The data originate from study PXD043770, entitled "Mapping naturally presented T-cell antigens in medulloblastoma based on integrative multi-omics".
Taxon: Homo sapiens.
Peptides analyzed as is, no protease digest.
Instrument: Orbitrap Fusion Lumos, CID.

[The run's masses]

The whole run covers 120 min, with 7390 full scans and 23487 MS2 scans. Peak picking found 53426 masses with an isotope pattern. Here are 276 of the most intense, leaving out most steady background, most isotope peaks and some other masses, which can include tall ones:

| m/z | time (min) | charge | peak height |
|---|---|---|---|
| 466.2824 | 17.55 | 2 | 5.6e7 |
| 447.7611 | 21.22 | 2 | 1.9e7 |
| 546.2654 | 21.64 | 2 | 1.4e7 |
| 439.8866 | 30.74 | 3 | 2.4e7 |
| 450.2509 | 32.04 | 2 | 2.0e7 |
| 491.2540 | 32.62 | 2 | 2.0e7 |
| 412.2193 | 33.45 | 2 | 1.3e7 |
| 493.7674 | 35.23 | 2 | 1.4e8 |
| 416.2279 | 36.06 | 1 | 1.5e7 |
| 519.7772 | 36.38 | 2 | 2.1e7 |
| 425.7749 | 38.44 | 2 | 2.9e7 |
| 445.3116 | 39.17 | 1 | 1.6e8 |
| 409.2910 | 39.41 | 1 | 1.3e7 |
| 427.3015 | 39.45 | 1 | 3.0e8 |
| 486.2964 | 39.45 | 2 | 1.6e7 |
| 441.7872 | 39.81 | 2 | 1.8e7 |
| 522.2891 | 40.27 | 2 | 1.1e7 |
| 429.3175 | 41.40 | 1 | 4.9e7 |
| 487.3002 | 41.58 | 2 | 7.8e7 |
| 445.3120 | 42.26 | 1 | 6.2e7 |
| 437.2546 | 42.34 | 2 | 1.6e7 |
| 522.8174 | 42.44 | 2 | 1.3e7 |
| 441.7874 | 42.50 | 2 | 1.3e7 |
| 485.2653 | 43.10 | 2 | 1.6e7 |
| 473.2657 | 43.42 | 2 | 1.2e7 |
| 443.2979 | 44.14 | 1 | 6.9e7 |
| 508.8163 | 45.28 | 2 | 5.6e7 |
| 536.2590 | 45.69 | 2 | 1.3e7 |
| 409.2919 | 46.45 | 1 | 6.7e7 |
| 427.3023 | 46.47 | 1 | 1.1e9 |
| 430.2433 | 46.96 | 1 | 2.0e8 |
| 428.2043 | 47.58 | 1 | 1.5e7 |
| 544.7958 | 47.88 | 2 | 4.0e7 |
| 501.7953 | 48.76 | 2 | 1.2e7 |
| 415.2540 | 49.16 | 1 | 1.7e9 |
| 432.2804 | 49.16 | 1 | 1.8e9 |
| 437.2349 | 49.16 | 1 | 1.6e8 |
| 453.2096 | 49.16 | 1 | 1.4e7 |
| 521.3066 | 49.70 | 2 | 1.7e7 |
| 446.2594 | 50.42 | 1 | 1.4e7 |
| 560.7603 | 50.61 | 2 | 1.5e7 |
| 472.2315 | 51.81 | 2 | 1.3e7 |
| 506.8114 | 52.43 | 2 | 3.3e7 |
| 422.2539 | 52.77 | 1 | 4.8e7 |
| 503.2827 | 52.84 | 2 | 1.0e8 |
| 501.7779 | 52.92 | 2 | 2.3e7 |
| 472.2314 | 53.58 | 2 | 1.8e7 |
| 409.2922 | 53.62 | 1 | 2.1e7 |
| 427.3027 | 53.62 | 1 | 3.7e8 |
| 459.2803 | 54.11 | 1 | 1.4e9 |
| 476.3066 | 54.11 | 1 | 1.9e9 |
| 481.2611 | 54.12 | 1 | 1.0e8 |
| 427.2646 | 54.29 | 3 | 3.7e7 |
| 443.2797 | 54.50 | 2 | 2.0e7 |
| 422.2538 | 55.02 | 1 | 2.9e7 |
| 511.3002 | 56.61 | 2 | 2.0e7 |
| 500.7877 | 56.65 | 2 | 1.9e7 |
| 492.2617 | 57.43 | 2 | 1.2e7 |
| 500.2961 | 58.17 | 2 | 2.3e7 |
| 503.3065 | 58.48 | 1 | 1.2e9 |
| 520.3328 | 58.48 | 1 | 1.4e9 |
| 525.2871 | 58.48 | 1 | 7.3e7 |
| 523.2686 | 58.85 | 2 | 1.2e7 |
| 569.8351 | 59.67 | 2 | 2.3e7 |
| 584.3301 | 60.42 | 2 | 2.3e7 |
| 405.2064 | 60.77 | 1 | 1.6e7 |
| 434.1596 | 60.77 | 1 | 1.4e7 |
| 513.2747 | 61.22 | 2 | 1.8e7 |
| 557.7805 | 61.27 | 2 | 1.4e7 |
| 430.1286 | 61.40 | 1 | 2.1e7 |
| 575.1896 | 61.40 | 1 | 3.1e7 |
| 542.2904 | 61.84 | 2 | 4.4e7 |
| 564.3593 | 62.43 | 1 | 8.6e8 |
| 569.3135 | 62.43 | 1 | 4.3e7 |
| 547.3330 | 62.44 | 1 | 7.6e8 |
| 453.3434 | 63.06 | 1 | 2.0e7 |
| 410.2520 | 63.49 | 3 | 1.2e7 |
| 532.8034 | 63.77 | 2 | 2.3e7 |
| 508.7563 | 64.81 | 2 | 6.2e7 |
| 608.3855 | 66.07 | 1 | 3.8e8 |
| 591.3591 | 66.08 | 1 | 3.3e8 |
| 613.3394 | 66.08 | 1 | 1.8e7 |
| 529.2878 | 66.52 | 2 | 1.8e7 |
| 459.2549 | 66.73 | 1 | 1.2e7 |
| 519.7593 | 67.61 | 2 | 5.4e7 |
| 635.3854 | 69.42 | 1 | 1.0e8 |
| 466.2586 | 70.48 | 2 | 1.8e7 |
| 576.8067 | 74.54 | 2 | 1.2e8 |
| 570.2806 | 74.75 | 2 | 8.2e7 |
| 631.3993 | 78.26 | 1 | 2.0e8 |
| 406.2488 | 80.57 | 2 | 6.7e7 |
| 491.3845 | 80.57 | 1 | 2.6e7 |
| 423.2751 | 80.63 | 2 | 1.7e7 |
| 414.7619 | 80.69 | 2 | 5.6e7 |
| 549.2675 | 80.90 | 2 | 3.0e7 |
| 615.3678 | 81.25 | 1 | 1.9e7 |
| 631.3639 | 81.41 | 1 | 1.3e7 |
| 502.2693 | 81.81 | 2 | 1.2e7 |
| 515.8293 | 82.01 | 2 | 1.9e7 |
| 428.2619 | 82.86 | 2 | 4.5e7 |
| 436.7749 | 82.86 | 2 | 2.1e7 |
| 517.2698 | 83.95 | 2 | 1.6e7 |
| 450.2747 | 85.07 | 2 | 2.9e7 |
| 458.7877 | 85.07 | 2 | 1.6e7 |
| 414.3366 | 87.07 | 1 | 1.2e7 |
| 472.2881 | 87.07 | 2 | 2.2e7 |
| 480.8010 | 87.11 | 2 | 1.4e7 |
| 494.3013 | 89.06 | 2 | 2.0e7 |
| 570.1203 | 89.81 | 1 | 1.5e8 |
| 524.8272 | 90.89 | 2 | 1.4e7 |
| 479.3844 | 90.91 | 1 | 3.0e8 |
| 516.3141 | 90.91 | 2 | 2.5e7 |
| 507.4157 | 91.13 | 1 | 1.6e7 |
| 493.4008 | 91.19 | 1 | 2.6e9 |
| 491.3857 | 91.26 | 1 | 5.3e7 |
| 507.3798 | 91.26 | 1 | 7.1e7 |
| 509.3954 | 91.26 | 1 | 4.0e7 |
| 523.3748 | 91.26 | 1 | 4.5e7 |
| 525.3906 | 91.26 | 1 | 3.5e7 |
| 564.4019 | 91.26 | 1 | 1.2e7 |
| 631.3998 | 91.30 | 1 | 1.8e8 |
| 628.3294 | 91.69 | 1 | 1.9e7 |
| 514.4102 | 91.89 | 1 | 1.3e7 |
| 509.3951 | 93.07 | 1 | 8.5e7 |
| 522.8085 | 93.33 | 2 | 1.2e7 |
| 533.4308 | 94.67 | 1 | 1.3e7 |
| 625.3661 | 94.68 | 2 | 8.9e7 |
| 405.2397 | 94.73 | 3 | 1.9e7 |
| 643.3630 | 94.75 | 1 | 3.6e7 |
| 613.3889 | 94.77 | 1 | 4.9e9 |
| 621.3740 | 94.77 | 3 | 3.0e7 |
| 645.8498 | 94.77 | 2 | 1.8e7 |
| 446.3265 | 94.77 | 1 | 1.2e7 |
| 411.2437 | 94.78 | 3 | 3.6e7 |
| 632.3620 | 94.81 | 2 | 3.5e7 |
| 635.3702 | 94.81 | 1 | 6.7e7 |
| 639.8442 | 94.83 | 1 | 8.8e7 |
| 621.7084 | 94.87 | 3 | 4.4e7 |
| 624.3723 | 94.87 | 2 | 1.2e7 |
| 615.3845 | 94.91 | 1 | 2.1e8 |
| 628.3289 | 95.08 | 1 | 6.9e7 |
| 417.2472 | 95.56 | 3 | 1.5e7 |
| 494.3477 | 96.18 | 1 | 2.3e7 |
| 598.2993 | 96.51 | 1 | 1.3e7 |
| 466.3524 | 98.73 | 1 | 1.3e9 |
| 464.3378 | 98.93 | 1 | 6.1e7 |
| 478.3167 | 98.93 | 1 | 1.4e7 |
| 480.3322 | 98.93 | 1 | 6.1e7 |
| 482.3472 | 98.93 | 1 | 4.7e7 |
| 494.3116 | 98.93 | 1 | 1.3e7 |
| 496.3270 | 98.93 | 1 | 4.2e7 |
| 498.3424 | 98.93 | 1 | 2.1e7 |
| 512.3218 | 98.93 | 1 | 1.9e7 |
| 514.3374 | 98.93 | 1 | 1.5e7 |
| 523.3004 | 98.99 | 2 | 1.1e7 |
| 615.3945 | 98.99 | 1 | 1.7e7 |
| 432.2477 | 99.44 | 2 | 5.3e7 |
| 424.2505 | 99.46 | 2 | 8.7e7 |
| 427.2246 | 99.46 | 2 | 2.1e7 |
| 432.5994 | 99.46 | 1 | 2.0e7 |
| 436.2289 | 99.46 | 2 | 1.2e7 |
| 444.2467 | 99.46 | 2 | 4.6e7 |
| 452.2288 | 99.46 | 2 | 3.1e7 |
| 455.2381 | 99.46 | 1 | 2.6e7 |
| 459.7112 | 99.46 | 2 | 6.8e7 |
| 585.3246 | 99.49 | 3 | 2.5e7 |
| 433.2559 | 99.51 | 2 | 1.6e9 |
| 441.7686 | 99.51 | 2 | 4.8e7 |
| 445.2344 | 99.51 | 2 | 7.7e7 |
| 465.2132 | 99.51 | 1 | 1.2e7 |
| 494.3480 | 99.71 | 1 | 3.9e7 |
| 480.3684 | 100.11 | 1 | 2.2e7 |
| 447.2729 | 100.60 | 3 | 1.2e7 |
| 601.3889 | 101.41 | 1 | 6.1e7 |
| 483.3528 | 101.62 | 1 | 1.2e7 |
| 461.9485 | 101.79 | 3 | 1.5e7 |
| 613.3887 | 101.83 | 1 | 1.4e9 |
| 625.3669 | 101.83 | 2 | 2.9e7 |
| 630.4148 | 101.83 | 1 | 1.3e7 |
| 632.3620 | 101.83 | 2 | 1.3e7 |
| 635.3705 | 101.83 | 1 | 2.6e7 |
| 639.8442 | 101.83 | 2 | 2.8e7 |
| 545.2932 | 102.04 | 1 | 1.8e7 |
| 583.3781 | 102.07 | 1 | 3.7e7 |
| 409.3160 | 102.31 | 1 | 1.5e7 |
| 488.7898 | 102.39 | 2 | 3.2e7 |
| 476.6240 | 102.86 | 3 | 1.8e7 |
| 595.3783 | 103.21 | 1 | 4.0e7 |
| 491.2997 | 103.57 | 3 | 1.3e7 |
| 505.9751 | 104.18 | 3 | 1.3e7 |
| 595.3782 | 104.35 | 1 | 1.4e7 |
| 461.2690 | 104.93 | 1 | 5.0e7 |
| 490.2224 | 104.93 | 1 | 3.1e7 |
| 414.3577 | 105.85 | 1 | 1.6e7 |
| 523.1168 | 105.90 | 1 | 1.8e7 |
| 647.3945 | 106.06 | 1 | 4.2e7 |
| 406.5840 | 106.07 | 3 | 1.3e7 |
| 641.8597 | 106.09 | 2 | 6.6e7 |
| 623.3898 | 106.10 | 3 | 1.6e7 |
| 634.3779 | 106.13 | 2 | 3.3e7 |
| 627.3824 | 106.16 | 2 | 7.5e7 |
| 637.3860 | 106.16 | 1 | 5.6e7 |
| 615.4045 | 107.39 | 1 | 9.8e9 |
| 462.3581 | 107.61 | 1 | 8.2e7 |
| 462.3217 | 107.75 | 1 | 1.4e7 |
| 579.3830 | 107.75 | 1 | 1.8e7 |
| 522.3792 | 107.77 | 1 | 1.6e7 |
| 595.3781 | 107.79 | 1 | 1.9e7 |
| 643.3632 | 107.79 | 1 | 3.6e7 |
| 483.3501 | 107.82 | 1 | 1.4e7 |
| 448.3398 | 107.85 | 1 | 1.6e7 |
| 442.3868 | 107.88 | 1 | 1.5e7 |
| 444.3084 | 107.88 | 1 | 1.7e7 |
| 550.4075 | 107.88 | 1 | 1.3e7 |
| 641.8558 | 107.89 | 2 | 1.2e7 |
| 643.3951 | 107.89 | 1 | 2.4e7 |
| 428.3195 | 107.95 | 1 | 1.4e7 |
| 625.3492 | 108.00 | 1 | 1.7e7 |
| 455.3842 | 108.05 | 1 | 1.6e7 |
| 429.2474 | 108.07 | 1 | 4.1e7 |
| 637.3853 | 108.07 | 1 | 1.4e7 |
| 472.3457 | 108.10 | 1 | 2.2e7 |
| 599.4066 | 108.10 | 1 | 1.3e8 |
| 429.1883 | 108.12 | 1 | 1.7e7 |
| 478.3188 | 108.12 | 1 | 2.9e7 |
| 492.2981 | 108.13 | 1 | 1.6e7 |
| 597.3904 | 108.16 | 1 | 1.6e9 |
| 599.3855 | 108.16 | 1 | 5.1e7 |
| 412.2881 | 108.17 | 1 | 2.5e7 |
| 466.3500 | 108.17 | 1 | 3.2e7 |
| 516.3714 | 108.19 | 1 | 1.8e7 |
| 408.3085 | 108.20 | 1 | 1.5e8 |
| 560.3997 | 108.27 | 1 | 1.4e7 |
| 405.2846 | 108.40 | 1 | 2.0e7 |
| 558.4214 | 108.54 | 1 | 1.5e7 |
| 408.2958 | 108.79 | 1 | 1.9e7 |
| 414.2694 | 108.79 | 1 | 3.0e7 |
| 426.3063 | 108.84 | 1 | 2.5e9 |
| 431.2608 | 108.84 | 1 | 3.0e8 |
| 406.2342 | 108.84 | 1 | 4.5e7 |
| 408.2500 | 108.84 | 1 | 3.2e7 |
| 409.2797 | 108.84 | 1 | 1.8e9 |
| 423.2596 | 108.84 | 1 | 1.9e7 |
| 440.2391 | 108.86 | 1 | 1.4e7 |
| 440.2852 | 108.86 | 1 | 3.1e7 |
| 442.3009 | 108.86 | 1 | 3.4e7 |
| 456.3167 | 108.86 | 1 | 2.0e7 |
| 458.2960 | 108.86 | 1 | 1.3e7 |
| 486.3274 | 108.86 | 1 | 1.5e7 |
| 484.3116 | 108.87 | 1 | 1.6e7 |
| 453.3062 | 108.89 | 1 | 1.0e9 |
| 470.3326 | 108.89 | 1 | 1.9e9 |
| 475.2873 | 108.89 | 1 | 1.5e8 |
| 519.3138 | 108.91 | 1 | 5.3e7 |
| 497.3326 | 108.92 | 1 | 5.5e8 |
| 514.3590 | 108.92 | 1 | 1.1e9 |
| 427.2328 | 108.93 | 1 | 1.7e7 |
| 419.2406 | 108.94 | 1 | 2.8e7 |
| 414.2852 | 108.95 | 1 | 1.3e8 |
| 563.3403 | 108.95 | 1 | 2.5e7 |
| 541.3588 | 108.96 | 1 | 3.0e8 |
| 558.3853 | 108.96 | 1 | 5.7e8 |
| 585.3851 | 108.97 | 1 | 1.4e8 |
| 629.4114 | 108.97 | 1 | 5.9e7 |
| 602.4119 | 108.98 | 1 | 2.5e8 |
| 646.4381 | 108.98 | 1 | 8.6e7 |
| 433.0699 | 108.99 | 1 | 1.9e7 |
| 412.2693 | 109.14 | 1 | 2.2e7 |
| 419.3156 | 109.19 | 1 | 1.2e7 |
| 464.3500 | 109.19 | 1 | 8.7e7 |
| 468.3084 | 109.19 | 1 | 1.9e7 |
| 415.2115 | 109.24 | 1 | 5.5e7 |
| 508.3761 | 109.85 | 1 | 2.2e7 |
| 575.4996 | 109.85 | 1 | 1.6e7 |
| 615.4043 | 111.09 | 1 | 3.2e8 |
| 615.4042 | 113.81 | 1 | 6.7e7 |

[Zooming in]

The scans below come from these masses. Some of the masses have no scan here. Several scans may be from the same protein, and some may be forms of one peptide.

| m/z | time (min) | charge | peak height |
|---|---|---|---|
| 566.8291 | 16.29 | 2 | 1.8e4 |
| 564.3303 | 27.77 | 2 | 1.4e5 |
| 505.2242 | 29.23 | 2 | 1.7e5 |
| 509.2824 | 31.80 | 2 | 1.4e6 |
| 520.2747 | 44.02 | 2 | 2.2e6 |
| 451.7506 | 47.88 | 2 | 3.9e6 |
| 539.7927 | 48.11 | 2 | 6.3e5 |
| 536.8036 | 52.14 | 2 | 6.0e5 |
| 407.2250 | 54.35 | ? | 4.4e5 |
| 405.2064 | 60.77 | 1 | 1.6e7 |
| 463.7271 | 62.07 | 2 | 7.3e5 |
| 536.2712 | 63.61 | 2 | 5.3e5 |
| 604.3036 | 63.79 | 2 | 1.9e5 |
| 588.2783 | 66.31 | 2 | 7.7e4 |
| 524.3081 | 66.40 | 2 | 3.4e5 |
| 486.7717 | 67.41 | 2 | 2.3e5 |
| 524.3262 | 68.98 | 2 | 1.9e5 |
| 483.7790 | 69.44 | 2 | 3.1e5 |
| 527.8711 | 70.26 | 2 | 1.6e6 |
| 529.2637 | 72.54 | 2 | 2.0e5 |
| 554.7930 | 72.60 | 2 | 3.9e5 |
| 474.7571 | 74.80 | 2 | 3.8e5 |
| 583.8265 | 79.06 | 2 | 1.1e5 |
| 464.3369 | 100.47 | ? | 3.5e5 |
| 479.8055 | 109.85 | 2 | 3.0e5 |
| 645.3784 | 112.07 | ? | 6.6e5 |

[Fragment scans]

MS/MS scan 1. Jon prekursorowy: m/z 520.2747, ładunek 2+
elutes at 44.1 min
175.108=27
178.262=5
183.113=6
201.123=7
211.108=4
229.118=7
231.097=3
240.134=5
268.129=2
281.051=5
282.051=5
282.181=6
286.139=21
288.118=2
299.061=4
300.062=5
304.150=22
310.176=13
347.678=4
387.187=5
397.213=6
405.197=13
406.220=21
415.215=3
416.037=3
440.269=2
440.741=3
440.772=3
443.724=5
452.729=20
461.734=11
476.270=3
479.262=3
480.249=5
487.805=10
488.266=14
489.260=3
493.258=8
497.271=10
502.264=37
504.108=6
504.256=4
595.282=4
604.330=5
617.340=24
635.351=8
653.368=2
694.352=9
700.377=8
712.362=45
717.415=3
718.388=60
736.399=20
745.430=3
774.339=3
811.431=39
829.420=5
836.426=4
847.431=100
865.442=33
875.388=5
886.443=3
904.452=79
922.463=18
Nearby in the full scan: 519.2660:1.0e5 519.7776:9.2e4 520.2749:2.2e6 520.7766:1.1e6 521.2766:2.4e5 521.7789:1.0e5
Top hit: EVVGHITEGV
ID confidence: 99%
Protein: Conserved oligomeric Golgi complex subunit 6 (COG6, Q9Y2V7)
Fragment matches:
175.11	y2
201.12	a2
211.11	b2-H2O
229.12	b2
231.10	int. TE
286.14	y3-H2O
288.12	int. TEG
304.15	y3
310.18	b3-H2O
347.68	y7-H2O 2+
387.19	y4-H2O
397.21	y8-H2O 2+
405.20	y4
406.22	y8 2+
452.73	b9-H2O 2+
461.73	b9 2+
504.26	b5-H2O
617.34	b6-H2O
635.35	b6
694.35	y7-H2O
712.36	y7
718.39	b7-H2O
736.40	b7
811.43	y8
847.43	b8-H2O
865.44	b8
904.45	b9-H2O
922.46	b9

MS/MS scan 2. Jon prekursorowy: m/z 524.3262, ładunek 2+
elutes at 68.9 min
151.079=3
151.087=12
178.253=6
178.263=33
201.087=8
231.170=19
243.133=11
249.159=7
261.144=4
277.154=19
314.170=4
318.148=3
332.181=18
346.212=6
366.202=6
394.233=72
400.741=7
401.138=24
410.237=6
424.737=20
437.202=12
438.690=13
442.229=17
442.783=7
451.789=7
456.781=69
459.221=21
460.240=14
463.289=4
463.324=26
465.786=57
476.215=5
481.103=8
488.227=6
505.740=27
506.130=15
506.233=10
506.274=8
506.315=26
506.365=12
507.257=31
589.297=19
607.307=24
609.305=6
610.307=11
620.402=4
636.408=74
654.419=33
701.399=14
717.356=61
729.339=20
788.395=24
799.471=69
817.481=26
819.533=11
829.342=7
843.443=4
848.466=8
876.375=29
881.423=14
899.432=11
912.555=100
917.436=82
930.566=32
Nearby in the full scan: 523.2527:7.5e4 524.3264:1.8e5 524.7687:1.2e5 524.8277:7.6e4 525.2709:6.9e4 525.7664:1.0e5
Top hit: EVAKIIYIV
ID confidence: 99%
Protein: Proteasome subunit alpha type-3 (PSMA3, P25788)
Fragment matches:
231.17	y2
249.16	int. IY-CO
277.15	int. IY
394.23	y3
410.24	b4-H2O
456.78	b8-H2O 2+
465.79	b8 2+
620.40	y5
636.41	b6-H2O
654.42	b6
799.47	b7-H2O
817.48	b7
819.53	y7
912.56	b8-H2O
930.57	b8
Likely also present: EIAQFQAEL/2 at m/z 524.77, with b2 243.13, y2 261.14, b3 314.17, y3 332.18, b4 442.23, y4 460.24, b5 589.30, y5 607.31, b6 717.36, b7 788.40, b8 917.44

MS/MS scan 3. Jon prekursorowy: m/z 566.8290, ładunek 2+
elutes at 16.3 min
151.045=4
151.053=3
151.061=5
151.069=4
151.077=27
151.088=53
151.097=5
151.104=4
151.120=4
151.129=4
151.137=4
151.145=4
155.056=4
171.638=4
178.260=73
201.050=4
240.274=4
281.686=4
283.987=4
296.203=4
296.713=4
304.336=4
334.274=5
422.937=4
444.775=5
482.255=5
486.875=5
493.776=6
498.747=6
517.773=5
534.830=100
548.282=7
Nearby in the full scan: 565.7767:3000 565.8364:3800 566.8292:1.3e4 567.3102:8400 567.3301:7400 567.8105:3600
Top hit: no reliable match

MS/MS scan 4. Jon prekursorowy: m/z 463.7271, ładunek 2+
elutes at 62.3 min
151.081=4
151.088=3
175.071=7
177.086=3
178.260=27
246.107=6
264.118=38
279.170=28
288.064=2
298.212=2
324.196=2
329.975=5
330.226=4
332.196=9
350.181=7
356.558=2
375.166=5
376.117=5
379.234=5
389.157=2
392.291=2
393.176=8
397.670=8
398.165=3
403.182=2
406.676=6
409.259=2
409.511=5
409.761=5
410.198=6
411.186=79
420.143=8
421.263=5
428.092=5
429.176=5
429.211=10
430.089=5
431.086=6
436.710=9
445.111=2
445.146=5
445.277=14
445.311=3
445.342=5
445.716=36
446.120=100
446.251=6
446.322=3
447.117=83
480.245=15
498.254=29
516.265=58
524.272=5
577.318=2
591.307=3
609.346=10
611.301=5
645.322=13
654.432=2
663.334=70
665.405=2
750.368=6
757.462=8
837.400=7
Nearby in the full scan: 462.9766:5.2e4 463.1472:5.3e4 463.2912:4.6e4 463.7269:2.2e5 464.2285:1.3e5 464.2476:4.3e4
Top hit: ESVSIFSSA
ID confidence: 99%
Protein: Methylsterol monooxygenase 1 (MSMO1, Q15800)
Fragment matches:
177.09	y2
246.11	y3-H2O
264.12	y3
393.18	y4-H2O
403.18	b4
411.19	y4
498.25	b5-H2O
516.27	b5
524.27	y5
611.30	y6
645.32	b6-H2O
663.33	b6
750.37	b7
837.40	b8

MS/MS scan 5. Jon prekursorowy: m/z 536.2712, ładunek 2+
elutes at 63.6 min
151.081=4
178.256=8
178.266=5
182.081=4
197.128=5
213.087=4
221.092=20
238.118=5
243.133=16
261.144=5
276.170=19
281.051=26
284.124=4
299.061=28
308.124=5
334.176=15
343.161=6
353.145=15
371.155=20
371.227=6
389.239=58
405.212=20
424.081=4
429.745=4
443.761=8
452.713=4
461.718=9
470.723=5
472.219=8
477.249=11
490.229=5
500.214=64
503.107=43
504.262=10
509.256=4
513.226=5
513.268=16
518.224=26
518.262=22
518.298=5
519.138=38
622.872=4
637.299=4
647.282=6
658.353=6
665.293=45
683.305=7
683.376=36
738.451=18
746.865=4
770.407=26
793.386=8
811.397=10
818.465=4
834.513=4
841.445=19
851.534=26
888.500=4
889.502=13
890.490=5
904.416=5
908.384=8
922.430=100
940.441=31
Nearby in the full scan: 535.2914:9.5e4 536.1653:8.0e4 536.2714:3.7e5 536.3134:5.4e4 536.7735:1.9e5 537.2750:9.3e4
Top hit: ETASFFKEI
ID confidence: 99%
Protein: Protein FAM13A (FAM13A, O94988)
Fragment matches:
213.09	b2-H2O
243.13	y2-H2O
261.14	y2
276.17	int. FK
284.12	b3-H2O
371.16	b4-H2O
371.23	y3-H2O
389.24	y3
405.21	int. FKE
461.72	b8-H2O 2+
470.72	b8 2+
518.22	b5-H2O
518.30	y4-H2O
665.29	b6-H2O
683.31	b6
683.38	y5
770.41	y6
793.39	b7-H2O
811.40	b7
841.45	y7
922.43	b8-H2O
940.44	b8

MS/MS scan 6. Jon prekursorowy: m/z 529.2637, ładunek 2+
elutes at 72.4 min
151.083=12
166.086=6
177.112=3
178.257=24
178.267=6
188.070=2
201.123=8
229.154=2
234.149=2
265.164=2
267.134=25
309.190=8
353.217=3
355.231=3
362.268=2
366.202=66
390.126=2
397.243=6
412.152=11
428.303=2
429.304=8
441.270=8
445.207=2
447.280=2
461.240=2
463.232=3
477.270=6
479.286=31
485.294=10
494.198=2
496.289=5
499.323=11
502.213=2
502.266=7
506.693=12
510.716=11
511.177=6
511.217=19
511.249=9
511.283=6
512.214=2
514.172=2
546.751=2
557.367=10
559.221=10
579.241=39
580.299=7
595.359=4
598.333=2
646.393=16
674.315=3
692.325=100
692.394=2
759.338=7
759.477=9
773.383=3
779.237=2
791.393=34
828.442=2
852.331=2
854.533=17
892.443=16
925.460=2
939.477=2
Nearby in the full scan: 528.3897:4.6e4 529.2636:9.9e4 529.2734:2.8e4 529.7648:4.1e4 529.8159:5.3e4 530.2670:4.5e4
Top hit: ATYNEIVTF
ID confidence: 98%
Protein: RNA-binding protein FXR1 (FXR1, P51114)
Fragment matches:
166.09	y1
201.12	int. VT
267.13	y2
366.20	y3
479.29	y4
579.24	b5
674.32	b6-H2O
692.33	b6
773.38	b7-H2O
791.39	b7
892.44	b8

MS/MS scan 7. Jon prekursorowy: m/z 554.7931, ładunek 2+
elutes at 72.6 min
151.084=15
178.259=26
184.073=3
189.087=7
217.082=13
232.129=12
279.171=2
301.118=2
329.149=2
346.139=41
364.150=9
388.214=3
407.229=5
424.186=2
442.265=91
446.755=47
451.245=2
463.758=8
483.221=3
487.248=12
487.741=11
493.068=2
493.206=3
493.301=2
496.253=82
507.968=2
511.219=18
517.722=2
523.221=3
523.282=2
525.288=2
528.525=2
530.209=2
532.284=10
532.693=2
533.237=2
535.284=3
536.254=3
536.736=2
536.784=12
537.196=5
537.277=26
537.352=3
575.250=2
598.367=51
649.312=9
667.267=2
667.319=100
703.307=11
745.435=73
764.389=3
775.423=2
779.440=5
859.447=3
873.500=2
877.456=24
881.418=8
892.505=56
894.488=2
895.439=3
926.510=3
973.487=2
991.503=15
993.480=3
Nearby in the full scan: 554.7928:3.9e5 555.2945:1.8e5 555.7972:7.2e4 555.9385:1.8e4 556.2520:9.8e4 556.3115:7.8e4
Top hit: DTFFRPLNV
ID confidence: 99%
Protein: Disintegrin and metalloproteinase domain-containing protein 15 (ADAM15, Q13444)
Fragment matches:
189.09	a2
217.08	b2
232.13	y2
346.14	b3-H2O
364.15	b3
442.27	y4
446.76	y7 2+
451.25	int. FFR
483.22	a4
487.25	b8-H2O 2+
487.74	b8-NH3 2+
493.21	b4-H2O
496.25	b8 2+
511.22	b4
598.37	y5
649.31	b5-H2O
667.32	b5
745.44	y6
859.45	b7-H2O
877.46	b7
892.51	y7
973.49	b8-H2O
991.50	b8

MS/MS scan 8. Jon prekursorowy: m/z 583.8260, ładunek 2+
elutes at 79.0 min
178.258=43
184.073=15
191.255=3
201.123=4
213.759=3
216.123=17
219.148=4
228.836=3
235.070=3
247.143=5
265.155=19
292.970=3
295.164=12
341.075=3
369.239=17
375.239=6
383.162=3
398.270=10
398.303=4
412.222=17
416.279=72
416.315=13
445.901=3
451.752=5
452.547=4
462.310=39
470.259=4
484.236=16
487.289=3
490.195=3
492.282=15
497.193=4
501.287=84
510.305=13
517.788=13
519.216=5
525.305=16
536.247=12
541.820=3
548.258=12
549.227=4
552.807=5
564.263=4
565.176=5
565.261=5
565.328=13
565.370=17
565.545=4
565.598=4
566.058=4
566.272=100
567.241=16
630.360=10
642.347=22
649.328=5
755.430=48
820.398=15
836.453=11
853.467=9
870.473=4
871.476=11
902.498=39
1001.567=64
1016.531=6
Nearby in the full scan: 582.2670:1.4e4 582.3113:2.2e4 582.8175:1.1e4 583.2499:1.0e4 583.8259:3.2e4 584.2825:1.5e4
Top hit: KTTPDVIFVF
ID confidence: 90%
Protein: Small ribosomal subunit protein eS24 (RPS24, P62847)
Fragment matches:
247.14	y2-H2O
265.16	y2
412.22	y3
451.75	b8 2+
492.28	b9-H2O 2+
501.29	b9 2+
525.31	y4
642.35	b6
755.43	b7
836.45	y7
902.50	b8
1001.57	b9

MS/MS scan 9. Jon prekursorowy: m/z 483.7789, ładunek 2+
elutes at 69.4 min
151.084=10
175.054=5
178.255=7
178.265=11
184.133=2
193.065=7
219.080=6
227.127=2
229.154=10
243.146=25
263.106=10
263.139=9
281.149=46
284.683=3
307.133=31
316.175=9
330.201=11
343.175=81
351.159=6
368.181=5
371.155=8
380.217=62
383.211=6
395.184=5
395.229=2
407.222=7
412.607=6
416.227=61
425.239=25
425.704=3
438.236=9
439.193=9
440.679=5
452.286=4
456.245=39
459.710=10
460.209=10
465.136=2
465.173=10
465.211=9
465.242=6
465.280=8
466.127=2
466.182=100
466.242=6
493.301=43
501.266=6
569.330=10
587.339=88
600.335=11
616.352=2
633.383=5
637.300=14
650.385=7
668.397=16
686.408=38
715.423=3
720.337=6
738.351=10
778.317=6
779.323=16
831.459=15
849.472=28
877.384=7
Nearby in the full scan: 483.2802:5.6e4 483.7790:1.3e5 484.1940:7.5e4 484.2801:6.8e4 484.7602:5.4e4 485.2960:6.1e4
Top hit: TTATVIVYV
ID confidence: 99%
Protein: Netrin receptor UNC5C (UNC5C, O95185) (or a close relative)
Fragment matches:
263.14	y2-H2O
281.15	y2
380.22	y3
456.25	b5-H2O
493.30	y4
569.33	b6-H2O
587.34	b6
668.40	b7-H2O
686.41	b7
831.46	b8-H2O
849.47	b8

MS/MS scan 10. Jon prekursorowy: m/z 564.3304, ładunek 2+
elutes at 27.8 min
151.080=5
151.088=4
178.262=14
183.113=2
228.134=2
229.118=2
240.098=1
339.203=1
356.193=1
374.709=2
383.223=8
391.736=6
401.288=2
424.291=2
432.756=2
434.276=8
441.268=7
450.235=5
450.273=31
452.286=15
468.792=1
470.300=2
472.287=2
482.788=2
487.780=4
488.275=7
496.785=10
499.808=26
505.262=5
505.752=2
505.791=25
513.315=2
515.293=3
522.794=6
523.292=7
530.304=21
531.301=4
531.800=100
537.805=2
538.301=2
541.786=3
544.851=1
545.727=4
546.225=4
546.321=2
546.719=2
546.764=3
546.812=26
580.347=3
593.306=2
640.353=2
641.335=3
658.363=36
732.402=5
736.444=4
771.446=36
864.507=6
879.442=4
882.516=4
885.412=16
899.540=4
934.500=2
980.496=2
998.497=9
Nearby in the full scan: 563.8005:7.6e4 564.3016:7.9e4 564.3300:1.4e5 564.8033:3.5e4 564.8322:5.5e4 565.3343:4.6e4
Top hit: EVKLQRQQV
ID confidence: 99%
Protein: Guanine nucleotide-binding protein G(I)/G(S)/G(O) subunit gamma-11 (GNG11, P61952)
Fragment matches:
228.13	y2-H2O
229.12	b2
339.20	b3-H2O
356.19	y3-H2O
432.76	b7-H2O 2+
450.27	y7 2+
452.29	b4-H2O
470.30	b4
496.79	b8-H2O 2+
499.81	y8 2+
505.79	b8 2+
530.30	y4
580.35	b5-H2O
641.34	y5-NH3
658.36	y5
736.44	b6-H2O
771.45	y6
864.51	b7-H2O
882.52	b7
899.54	y7

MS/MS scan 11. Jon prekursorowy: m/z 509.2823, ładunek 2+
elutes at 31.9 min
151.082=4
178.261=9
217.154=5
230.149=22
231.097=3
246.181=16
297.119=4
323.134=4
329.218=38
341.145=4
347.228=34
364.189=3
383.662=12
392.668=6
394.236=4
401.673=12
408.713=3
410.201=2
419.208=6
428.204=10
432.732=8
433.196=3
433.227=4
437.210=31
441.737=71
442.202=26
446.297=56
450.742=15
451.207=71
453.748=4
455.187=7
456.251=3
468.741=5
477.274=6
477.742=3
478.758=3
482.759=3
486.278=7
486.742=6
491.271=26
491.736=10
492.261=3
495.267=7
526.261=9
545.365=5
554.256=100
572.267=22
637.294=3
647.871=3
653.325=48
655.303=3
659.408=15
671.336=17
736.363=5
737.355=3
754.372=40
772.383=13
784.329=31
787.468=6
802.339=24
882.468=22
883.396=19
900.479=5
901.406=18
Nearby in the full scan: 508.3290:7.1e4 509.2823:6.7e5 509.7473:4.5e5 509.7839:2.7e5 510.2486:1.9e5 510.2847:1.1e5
Top hit: ETQNVVTKV
ID confidence: 99%
Protein: Coiled-coil domain-containing protein 43 (CCDC43, Q96MW1)
Fragment matches:
230.15	int. TK
231.10	b2
246.18	y2
329.22	y3-H2O
341.15	b3-H2O
347.23	y3
394.24	y7 2+
441.74	b8-H2O 2+
446.30	y4
450.74	b8 2+
455.19	b4-H2O
545.37	y5
554.26	b5-H2O
572.27	b5
653.33	b6-H2O
659.41	y6
671.34	b6
754.37	b7-H2O
772.38	b7
787.47	y7
882.47	b8-H2O
900.48	b8
Likely also present: ETSHVTM(+15.99)VV/2 at m/z 509.75, with y2 217.15, y3 364.19, b6 655.30, b7 802.34, b8 901.41

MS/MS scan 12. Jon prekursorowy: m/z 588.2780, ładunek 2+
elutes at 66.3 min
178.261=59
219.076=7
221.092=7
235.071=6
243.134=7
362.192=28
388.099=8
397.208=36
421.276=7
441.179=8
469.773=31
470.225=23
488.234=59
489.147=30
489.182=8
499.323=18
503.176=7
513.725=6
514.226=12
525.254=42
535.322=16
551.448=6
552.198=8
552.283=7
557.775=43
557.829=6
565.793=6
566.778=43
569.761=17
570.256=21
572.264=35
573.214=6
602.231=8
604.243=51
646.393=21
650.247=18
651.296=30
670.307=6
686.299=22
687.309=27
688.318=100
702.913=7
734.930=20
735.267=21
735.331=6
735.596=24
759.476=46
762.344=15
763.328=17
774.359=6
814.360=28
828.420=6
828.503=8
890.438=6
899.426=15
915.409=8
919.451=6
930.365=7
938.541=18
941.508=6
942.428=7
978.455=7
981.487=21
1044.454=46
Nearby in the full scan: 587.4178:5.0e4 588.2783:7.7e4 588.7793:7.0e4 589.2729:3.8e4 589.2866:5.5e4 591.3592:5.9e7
Top hit: ETSGIYYTEI
ID confidence: 95%
Protein: NACHT, LRR and PYD domains-containing protein 1 (NLRP1, Q9C000)
Fragment matches:
243.13	y2-H2O
362.19	y3
470.23	b5-H2O
488.23	b5
525.25	y4
651.30	b6
670.31	y5-H2O
688.32	y5
814.36	b7
915.41	b8
1044.45	b9

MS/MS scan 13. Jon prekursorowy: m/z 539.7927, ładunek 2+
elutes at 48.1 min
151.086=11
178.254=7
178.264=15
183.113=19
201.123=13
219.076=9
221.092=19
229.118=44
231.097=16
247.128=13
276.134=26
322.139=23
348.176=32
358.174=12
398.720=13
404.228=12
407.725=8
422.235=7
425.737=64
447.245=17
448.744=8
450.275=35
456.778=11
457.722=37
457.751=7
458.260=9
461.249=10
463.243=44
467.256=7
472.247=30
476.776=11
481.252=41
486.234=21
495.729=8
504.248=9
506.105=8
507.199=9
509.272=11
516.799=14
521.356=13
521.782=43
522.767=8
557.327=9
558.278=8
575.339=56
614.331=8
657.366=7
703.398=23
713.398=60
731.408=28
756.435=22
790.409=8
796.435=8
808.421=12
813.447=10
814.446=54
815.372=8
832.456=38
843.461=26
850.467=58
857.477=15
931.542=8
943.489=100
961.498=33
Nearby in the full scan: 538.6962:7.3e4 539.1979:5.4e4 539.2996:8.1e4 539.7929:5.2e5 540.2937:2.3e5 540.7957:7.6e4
Top hit: EVFQKVTEV
ID confidence: 99%
Protein: Solute carrier family 41 member 1 (SLC41A1, Q8IVJ1)
Fragment matches:
201.12	a2
229.12	b2
231.10	int. TE
247.13	y2
276.13	int. FQ
348.18	y3
358.17	b3-H2O
404.23	int. FQK
407.73	b7-H2O 2+
425.74	y7 2+
447.25	y4
458.26	int. KVTE
472.25	b8-H2O 2+
481.25	b8 2+
486.23	b4-H2O
504.25	b4
557.33	y5-H2O
575.34	y5
614.33	b5-H2O
703.40	y6
713.40	b6-H2O
731.41	b6
814.45	b7-H2O
832.46	b7
850.47	y7
943.49	b8-H2O
961.50	b8

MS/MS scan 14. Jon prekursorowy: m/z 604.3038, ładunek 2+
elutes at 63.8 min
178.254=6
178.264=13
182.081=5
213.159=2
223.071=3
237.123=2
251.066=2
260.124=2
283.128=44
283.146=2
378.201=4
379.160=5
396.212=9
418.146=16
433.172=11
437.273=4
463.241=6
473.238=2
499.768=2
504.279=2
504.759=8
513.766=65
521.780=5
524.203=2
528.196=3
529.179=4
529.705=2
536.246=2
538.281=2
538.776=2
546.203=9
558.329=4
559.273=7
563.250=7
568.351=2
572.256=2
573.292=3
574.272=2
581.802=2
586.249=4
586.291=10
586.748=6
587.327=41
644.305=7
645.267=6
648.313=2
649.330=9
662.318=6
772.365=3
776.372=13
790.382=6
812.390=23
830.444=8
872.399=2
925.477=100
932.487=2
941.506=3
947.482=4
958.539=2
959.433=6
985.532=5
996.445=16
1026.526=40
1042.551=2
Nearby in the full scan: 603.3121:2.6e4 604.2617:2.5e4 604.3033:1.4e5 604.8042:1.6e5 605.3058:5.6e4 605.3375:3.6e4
Top hit: RTYDLYITY
ID confidence: 99%
Protein: Ubiquitin-like-conjugating enzyme ATG3 (ATG3, Q9NT62)
Fragment matches:
182.08	y1
283.13	y2
378.20	y3-H2O
396.21	y3
463.24	b7 2+
504.76	b8-H2O 2+
513.77	b8 2+
536.25	b4
559.27	y4
649.33	b5
812.39	b6
925.48	b7
1026.53	b8

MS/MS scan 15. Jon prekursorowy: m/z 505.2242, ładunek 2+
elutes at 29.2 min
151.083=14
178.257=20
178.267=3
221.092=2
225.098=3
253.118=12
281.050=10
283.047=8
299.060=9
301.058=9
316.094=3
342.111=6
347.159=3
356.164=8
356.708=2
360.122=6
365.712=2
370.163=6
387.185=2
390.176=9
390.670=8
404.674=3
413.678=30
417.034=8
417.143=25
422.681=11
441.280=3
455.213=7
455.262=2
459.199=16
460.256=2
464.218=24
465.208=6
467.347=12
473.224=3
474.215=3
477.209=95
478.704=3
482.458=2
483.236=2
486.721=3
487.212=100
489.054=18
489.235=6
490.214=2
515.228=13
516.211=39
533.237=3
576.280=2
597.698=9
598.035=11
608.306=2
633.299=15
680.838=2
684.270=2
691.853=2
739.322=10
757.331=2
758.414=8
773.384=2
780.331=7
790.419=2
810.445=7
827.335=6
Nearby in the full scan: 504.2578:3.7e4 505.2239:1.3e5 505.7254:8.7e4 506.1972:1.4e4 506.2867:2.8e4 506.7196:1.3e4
Top hit: QTM(+15.99)GVSHSF
ID confidence: 99%
Protein: Membrane-spanning 4-domains subfamily A member 7 (MS4A7, Q9GZW8)
Fragment matches:
225.10	int. SH
253.12	y2
360.12	b3-NH3
370.16	b7-H2O 2+
390.18	y3
390.67	y7 2+
413.68	b8-H2O 2+
417.14	b4-NH3
422.68	b8 2+
459.20	y4-H2O
473.22	parent-CH4SO 2+
477.21	y4
515.23	b5-H2O
516.21	b5-NH3
533.24	b5
576.28	y5
633.30	y6
739.32	b7-H2O
757.33	b7
780.33	y7
827.34	b8-NH3

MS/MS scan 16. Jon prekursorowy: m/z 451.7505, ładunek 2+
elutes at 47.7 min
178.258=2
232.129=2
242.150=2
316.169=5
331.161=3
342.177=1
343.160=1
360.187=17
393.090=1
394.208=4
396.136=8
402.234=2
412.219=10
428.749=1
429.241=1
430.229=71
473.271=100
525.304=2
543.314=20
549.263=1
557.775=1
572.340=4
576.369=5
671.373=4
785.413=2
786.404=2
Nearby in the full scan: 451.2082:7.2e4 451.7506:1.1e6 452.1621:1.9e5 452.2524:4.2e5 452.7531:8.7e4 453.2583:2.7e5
Top hit: STAAVIQNV
ID confidence: 99%
Protein: Nuclear factor related to kappa-B-binding protein (NFRKB, Q6P4R8)
Fragment matches:
232.13	y2
242.15	int. IQ
331.16	b4
342.18	y3-H2O
343.16	y3-NH3
360.19	y3
402.23	a5
412.22	b5-H2O
430.23	b5
473.27	y4
525.30	b6-H2O
543.31	b6
572.34	y5
671.37	b7
785.41	b8

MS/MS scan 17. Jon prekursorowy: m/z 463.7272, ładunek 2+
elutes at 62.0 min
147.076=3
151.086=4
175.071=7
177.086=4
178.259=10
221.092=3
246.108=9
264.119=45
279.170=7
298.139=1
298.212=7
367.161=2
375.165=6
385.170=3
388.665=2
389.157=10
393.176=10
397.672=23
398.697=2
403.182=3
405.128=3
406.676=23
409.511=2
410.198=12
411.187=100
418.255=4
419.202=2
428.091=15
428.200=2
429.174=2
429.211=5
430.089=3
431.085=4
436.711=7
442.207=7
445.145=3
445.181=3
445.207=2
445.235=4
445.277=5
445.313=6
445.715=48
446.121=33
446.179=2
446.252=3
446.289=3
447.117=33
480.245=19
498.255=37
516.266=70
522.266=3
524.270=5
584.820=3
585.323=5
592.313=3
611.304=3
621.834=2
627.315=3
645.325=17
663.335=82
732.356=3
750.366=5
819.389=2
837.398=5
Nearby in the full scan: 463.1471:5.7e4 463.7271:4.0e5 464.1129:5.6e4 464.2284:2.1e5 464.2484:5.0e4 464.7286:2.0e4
The same precursor as scan 4 and at about the same time. Shared peaks include scan 4's b6, b7, b8, y2, y3, y4, y5 and y6.
Top hit: ESVSIFSSA
ID confidence: 99%
Protein: Methylsterol monooxygenase 1 (MSMO1, Q15800)
Fragment matches:
147.08	int. SS-CO
175.07	int. SS
177.09	y2
246.11	y3-H2O
264.12	y3
298.14	b3-H2O
385.17	b4-H2O
393.18	y4-H2O
403.18	b4
411.19	y4
498.26	b5-H2O
516.27	b5
524.27	y5
611.30	y6
645.33	b6-H2O
663.34	b6
732.36	b7-H2O
750.37	b7
819.39	b8-H2O
837.40	b8

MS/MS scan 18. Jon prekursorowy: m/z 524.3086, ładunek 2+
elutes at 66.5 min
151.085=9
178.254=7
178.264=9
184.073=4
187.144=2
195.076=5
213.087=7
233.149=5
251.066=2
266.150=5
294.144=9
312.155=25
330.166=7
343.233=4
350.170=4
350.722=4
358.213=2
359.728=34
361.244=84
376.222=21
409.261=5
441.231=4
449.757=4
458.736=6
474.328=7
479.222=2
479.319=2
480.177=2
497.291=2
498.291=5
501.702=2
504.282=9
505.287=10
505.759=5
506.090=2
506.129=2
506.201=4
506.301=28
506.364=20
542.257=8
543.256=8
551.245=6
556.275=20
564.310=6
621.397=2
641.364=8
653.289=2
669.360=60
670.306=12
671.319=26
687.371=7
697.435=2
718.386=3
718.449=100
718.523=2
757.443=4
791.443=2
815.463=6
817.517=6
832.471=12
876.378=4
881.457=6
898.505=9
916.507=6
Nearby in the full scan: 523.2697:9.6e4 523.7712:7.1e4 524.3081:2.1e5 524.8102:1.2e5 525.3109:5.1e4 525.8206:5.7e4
Top hit: ETVPFIKTI
ID confidence: 99%
Protein: PDZ domain-containing protein 8 (PDZD8, Q8NEN9)
Fragment matches:
213.09	b2-H2O
233.15	y2
312.16	b3-H2O
330.17	b3
343.23	y3-H2O
350.72	y6-H2O 2+
358.21	int. PFI
359.73	y6 2+
361.24	y3
409.26	y7 2+
449.76	b8-H2O 2+
474.33	y4
556.28	b5-H2O
621.40	y5
669.36	b6-H2O
687.37	b6
718.45	y6
815.46	b7
817.52	y7
898.51	b8-H2O
916.51	b8

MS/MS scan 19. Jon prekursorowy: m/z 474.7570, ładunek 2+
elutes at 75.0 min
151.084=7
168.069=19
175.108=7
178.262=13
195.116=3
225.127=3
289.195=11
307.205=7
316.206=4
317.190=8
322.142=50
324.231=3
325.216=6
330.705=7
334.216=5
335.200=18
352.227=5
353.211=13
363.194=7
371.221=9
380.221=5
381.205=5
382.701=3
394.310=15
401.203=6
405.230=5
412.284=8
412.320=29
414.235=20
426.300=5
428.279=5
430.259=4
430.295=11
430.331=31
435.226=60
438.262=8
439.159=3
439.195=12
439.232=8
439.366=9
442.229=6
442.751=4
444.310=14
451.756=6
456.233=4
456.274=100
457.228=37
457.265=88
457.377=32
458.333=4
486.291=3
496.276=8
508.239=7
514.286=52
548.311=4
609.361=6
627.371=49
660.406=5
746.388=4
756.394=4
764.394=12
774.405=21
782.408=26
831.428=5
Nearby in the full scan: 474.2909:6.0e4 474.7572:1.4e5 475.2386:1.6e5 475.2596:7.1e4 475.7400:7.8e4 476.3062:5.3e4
Top hit: LATDILM(+15.99)GV
ID confidence: 99%
Protein: ATP-dependent RNA helicase DHX15 (DHX15, O43143)
Fragment matches:
175.11	y2
322.14	y3
401.20	b4
435.23	y4
486.29	a5
496.28	b5-H2O
514.29	b5
548.31	y5
609.36	b6-H2O
627.37	b6
756.39	b7-H2O
774.41	b7
831.43	b8

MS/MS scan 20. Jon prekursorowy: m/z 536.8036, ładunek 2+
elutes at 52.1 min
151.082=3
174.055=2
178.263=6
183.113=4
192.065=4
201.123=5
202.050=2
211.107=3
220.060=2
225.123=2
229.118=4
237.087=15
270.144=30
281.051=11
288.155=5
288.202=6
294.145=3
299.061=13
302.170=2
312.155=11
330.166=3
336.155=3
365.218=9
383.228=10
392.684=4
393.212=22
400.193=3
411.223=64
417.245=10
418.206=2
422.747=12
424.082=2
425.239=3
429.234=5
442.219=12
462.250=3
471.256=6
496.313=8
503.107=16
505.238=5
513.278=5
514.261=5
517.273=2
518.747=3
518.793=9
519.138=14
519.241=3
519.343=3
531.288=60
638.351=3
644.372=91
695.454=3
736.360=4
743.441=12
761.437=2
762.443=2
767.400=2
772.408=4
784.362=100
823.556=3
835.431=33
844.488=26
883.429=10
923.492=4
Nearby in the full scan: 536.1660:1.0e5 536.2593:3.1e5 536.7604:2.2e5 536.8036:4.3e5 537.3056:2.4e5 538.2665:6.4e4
Top hit: EVTVINERL
ID confidence: 99%
Protein: AN1-type zinc finger protein 1 (ZFAND1, Q8TCF1)
Fragment matches:
201.12	a2
211.11	b2-H2O
229.12	b2
288.20	y2
302.17	a3
312.16	b3-H2O
330.17	b3
400.19	int. NER
411.22	b4-H2O
417.25	y3
422.75	y7 2+
429.23	b4
462.25	b8-H2O 2+
471.26	b8 2+
513.28	y4-H2O
514.26	y4-NH3
531.29	y4
638.35	b6-H2O
644.37	y5
743.44	y6
767.40	b7-H2O
844.49	y7
923.49	b8-H2O

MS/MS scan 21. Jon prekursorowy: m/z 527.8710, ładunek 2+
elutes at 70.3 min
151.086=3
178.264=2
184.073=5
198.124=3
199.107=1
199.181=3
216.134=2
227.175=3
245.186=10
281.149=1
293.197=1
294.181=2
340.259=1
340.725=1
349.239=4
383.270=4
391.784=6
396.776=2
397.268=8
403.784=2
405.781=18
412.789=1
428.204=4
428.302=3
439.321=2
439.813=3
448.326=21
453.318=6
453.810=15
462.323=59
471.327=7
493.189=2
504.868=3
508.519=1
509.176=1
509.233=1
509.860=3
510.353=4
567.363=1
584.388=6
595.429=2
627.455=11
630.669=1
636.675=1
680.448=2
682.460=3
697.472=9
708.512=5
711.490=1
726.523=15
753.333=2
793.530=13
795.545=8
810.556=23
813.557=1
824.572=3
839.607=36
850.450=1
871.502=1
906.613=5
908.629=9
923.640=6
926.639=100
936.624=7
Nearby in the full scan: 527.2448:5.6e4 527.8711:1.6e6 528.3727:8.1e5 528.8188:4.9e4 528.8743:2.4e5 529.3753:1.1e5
Top hit: KSLVRLLLL
ID confidence: 99%
Protein: Ribonuclease pancreatic (RNASE1, P07998)
Fragment matches:
198.12	b2-H2O
199.11	b2-NH3
216.13	b2
227.18	y2-H2O
245.19	y2
340.26	y3-H2O
340.73	b6-NH3 2+
349.24	b6 2+
396.78	b7-H2O 2+
397.27	b7-NH3 2+
405.78	b7 2+
453.32	b8-H2O 2+
453.81	b8-NH3 2+
462.32	b8 2+
567.36	b5-NH3
584.39	b5
627.46	y5
680.45	b6-NH3
697.47	b6
726.52	y6
793.53	b7-NH3
810.56	b7
839.61	y7
906.61	b8-NH3
908.63	y8-H2O
923.64	b8
926.64	y8

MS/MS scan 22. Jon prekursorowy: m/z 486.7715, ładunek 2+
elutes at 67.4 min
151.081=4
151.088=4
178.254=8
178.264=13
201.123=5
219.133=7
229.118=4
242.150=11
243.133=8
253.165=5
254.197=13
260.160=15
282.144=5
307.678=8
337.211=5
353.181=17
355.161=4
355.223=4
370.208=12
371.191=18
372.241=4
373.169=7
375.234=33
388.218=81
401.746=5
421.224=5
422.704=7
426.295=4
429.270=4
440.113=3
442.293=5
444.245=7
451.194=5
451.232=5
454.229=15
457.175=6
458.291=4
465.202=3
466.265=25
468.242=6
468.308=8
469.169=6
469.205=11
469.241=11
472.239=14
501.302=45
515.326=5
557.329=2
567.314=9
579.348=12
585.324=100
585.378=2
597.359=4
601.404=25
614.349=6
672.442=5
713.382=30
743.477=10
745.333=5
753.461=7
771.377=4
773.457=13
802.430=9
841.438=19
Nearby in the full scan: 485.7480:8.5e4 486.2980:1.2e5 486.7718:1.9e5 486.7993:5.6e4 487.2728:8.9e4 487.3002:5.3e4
Top hit: AVSDVIQQL
ID confidence: 98%
Protein: Zinc finger protein 236 (ZNF236, Q9UL36)
Fragment matches:
242.15	y2-H2O
243.13	y2-NH3
260.16	y2
355.16	b4-H2O
370.21	y3-H2O
371.19	y3-NH3
373.17	b4
388.22	y3
444.25	a5
454.23	b5-H2O
472.24	b5
501.30	y4
557.33	a6
567.31	b6-H2O
585.32	b6
713.38	b7
802.43	y7
841.44	b8
Likely also present: EVAALIRSL/2 at m/z 486.30, with y2 219.13, b2 229.12, y3 375.23, b6 597.36, y5 601.40, y6 672.44, y7 743.48, b7 753.46

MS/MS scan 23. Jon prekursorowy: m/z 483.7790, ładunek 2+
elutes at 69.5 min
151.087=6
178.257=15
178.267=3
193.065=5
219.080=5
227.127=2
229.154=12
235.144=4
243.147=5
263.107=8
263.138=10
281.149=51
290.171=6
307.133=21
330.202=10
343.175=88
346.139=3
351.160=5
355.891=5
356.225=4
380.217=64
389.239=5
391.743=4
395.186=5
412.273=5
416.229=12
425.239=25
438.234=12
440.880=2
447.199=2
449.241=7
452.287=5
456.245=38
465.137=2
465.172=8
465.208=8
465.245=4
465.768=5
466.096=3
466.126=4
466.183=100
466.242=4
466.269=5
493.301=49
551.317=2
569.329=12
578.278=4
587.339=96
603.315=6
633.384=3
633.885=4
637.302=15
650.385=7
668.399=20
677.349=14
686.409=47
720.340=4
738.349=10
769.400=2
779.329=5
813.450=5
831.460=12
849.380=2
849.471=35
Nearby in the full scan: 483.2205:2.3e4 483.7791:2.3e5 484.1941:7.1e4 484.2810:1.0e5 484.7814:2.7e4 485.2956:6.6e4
The same precursor as scan 9 and at about the same time. Recurring here: scan 9's b6, b7, b8, y2, y3 and y4.
Top hit: TTATVIVYV
ID confidence: 99%
Protein: Netrin receptor UNC5C (UNC5C, O95185) (or a close relative)
Fragment matches:
263.14	y2-H2O
281.15	y2
380.22	y3
456.25	b5-H2O
493.30	y4
569.33	b6-H2O
587.34	b6
668.40	b7-H2O
686.41	b7
831.46	b8-H2O
849.47	b8

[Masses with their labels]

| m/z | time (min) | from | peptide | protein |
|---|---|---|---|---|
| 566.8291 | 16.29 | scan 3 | unassigned | - |
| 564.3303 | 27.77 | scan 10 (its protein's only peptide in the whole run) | EVKLQRQQV | GNG11 (rests on one peptide) |
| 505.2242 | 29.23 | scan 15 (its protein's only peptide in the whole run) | QTM(+15.99)GVSHSF | MS4A7 (rests on one peptide) |
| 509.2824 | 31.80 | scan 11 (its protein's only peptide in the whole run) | ETQNVVTKV | CCDC43 (rests on one peptide) |
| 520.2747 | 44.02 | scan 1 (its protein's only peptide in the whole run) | EVVGHITEGV | COG6 (rests on one peptide) |
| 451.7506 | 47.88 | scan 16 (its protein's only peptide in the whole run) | STAAVIQNV | NFRKB (rests on one peptide) |
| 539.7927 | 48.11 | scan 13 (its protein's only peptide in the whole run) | EVFQKVTEV | SLC41A1 (rests on one peptide) |
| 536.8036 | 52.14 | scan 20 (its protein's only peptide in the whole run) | EVTVINERL | ZFAND1 (rests on one peptide) |
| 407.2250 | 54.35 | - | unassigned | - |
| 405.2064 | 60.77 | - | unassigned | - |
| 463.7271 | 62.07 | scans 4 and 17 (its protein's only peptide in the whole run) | ESVSIFSSA | MSMO1 (rests on one peptide) |
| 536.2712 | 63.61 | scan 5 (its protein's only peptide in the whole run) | ETASFFKEI | FAM13A (rests on one peptide) |
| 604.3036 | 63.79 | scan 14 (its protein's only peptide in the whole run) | RTYDLYITY | ATG3 (rests on one peptide) |
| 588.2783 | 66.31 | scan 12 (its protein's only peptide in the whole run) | ETSGIYYTEI | NLRP1 (rests on one peptide) |
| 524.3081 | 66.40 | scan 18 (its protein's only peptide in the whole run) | ETVPFIKTI | PDZD8 (rests on one peptide) |
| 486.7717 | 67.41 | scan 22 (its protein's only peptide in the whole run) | AVSDVIQQL | ZNF236 (rests on one peptide) |
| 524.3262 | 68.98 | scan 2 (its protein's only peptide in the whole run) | EVAKIIYIV | PSMA3 (rests on one peptide) |
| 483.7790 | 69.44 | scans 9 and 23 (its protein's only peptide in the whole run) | TTATVIVYV | UNC5C (or a close relative) (rests on one peptide) |
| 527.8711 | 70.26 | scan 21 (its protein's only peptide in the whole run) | KSLVRLLLL | RNASE1 (rests on one peptide) |
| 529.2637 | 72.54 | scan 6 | ATYNEIVTF | FXR1 |
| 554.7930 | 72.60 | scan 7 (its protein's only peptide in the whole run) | DTFFRPLNV | ADAM15 (rests on one peptide) |
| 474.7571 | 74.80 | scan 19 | LATDILM(+15.99)GV | DHX15 |
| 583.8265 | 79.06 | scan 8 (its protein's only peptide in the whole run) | KTTPDVIFVF | RPS24 (rests on one peptide) |
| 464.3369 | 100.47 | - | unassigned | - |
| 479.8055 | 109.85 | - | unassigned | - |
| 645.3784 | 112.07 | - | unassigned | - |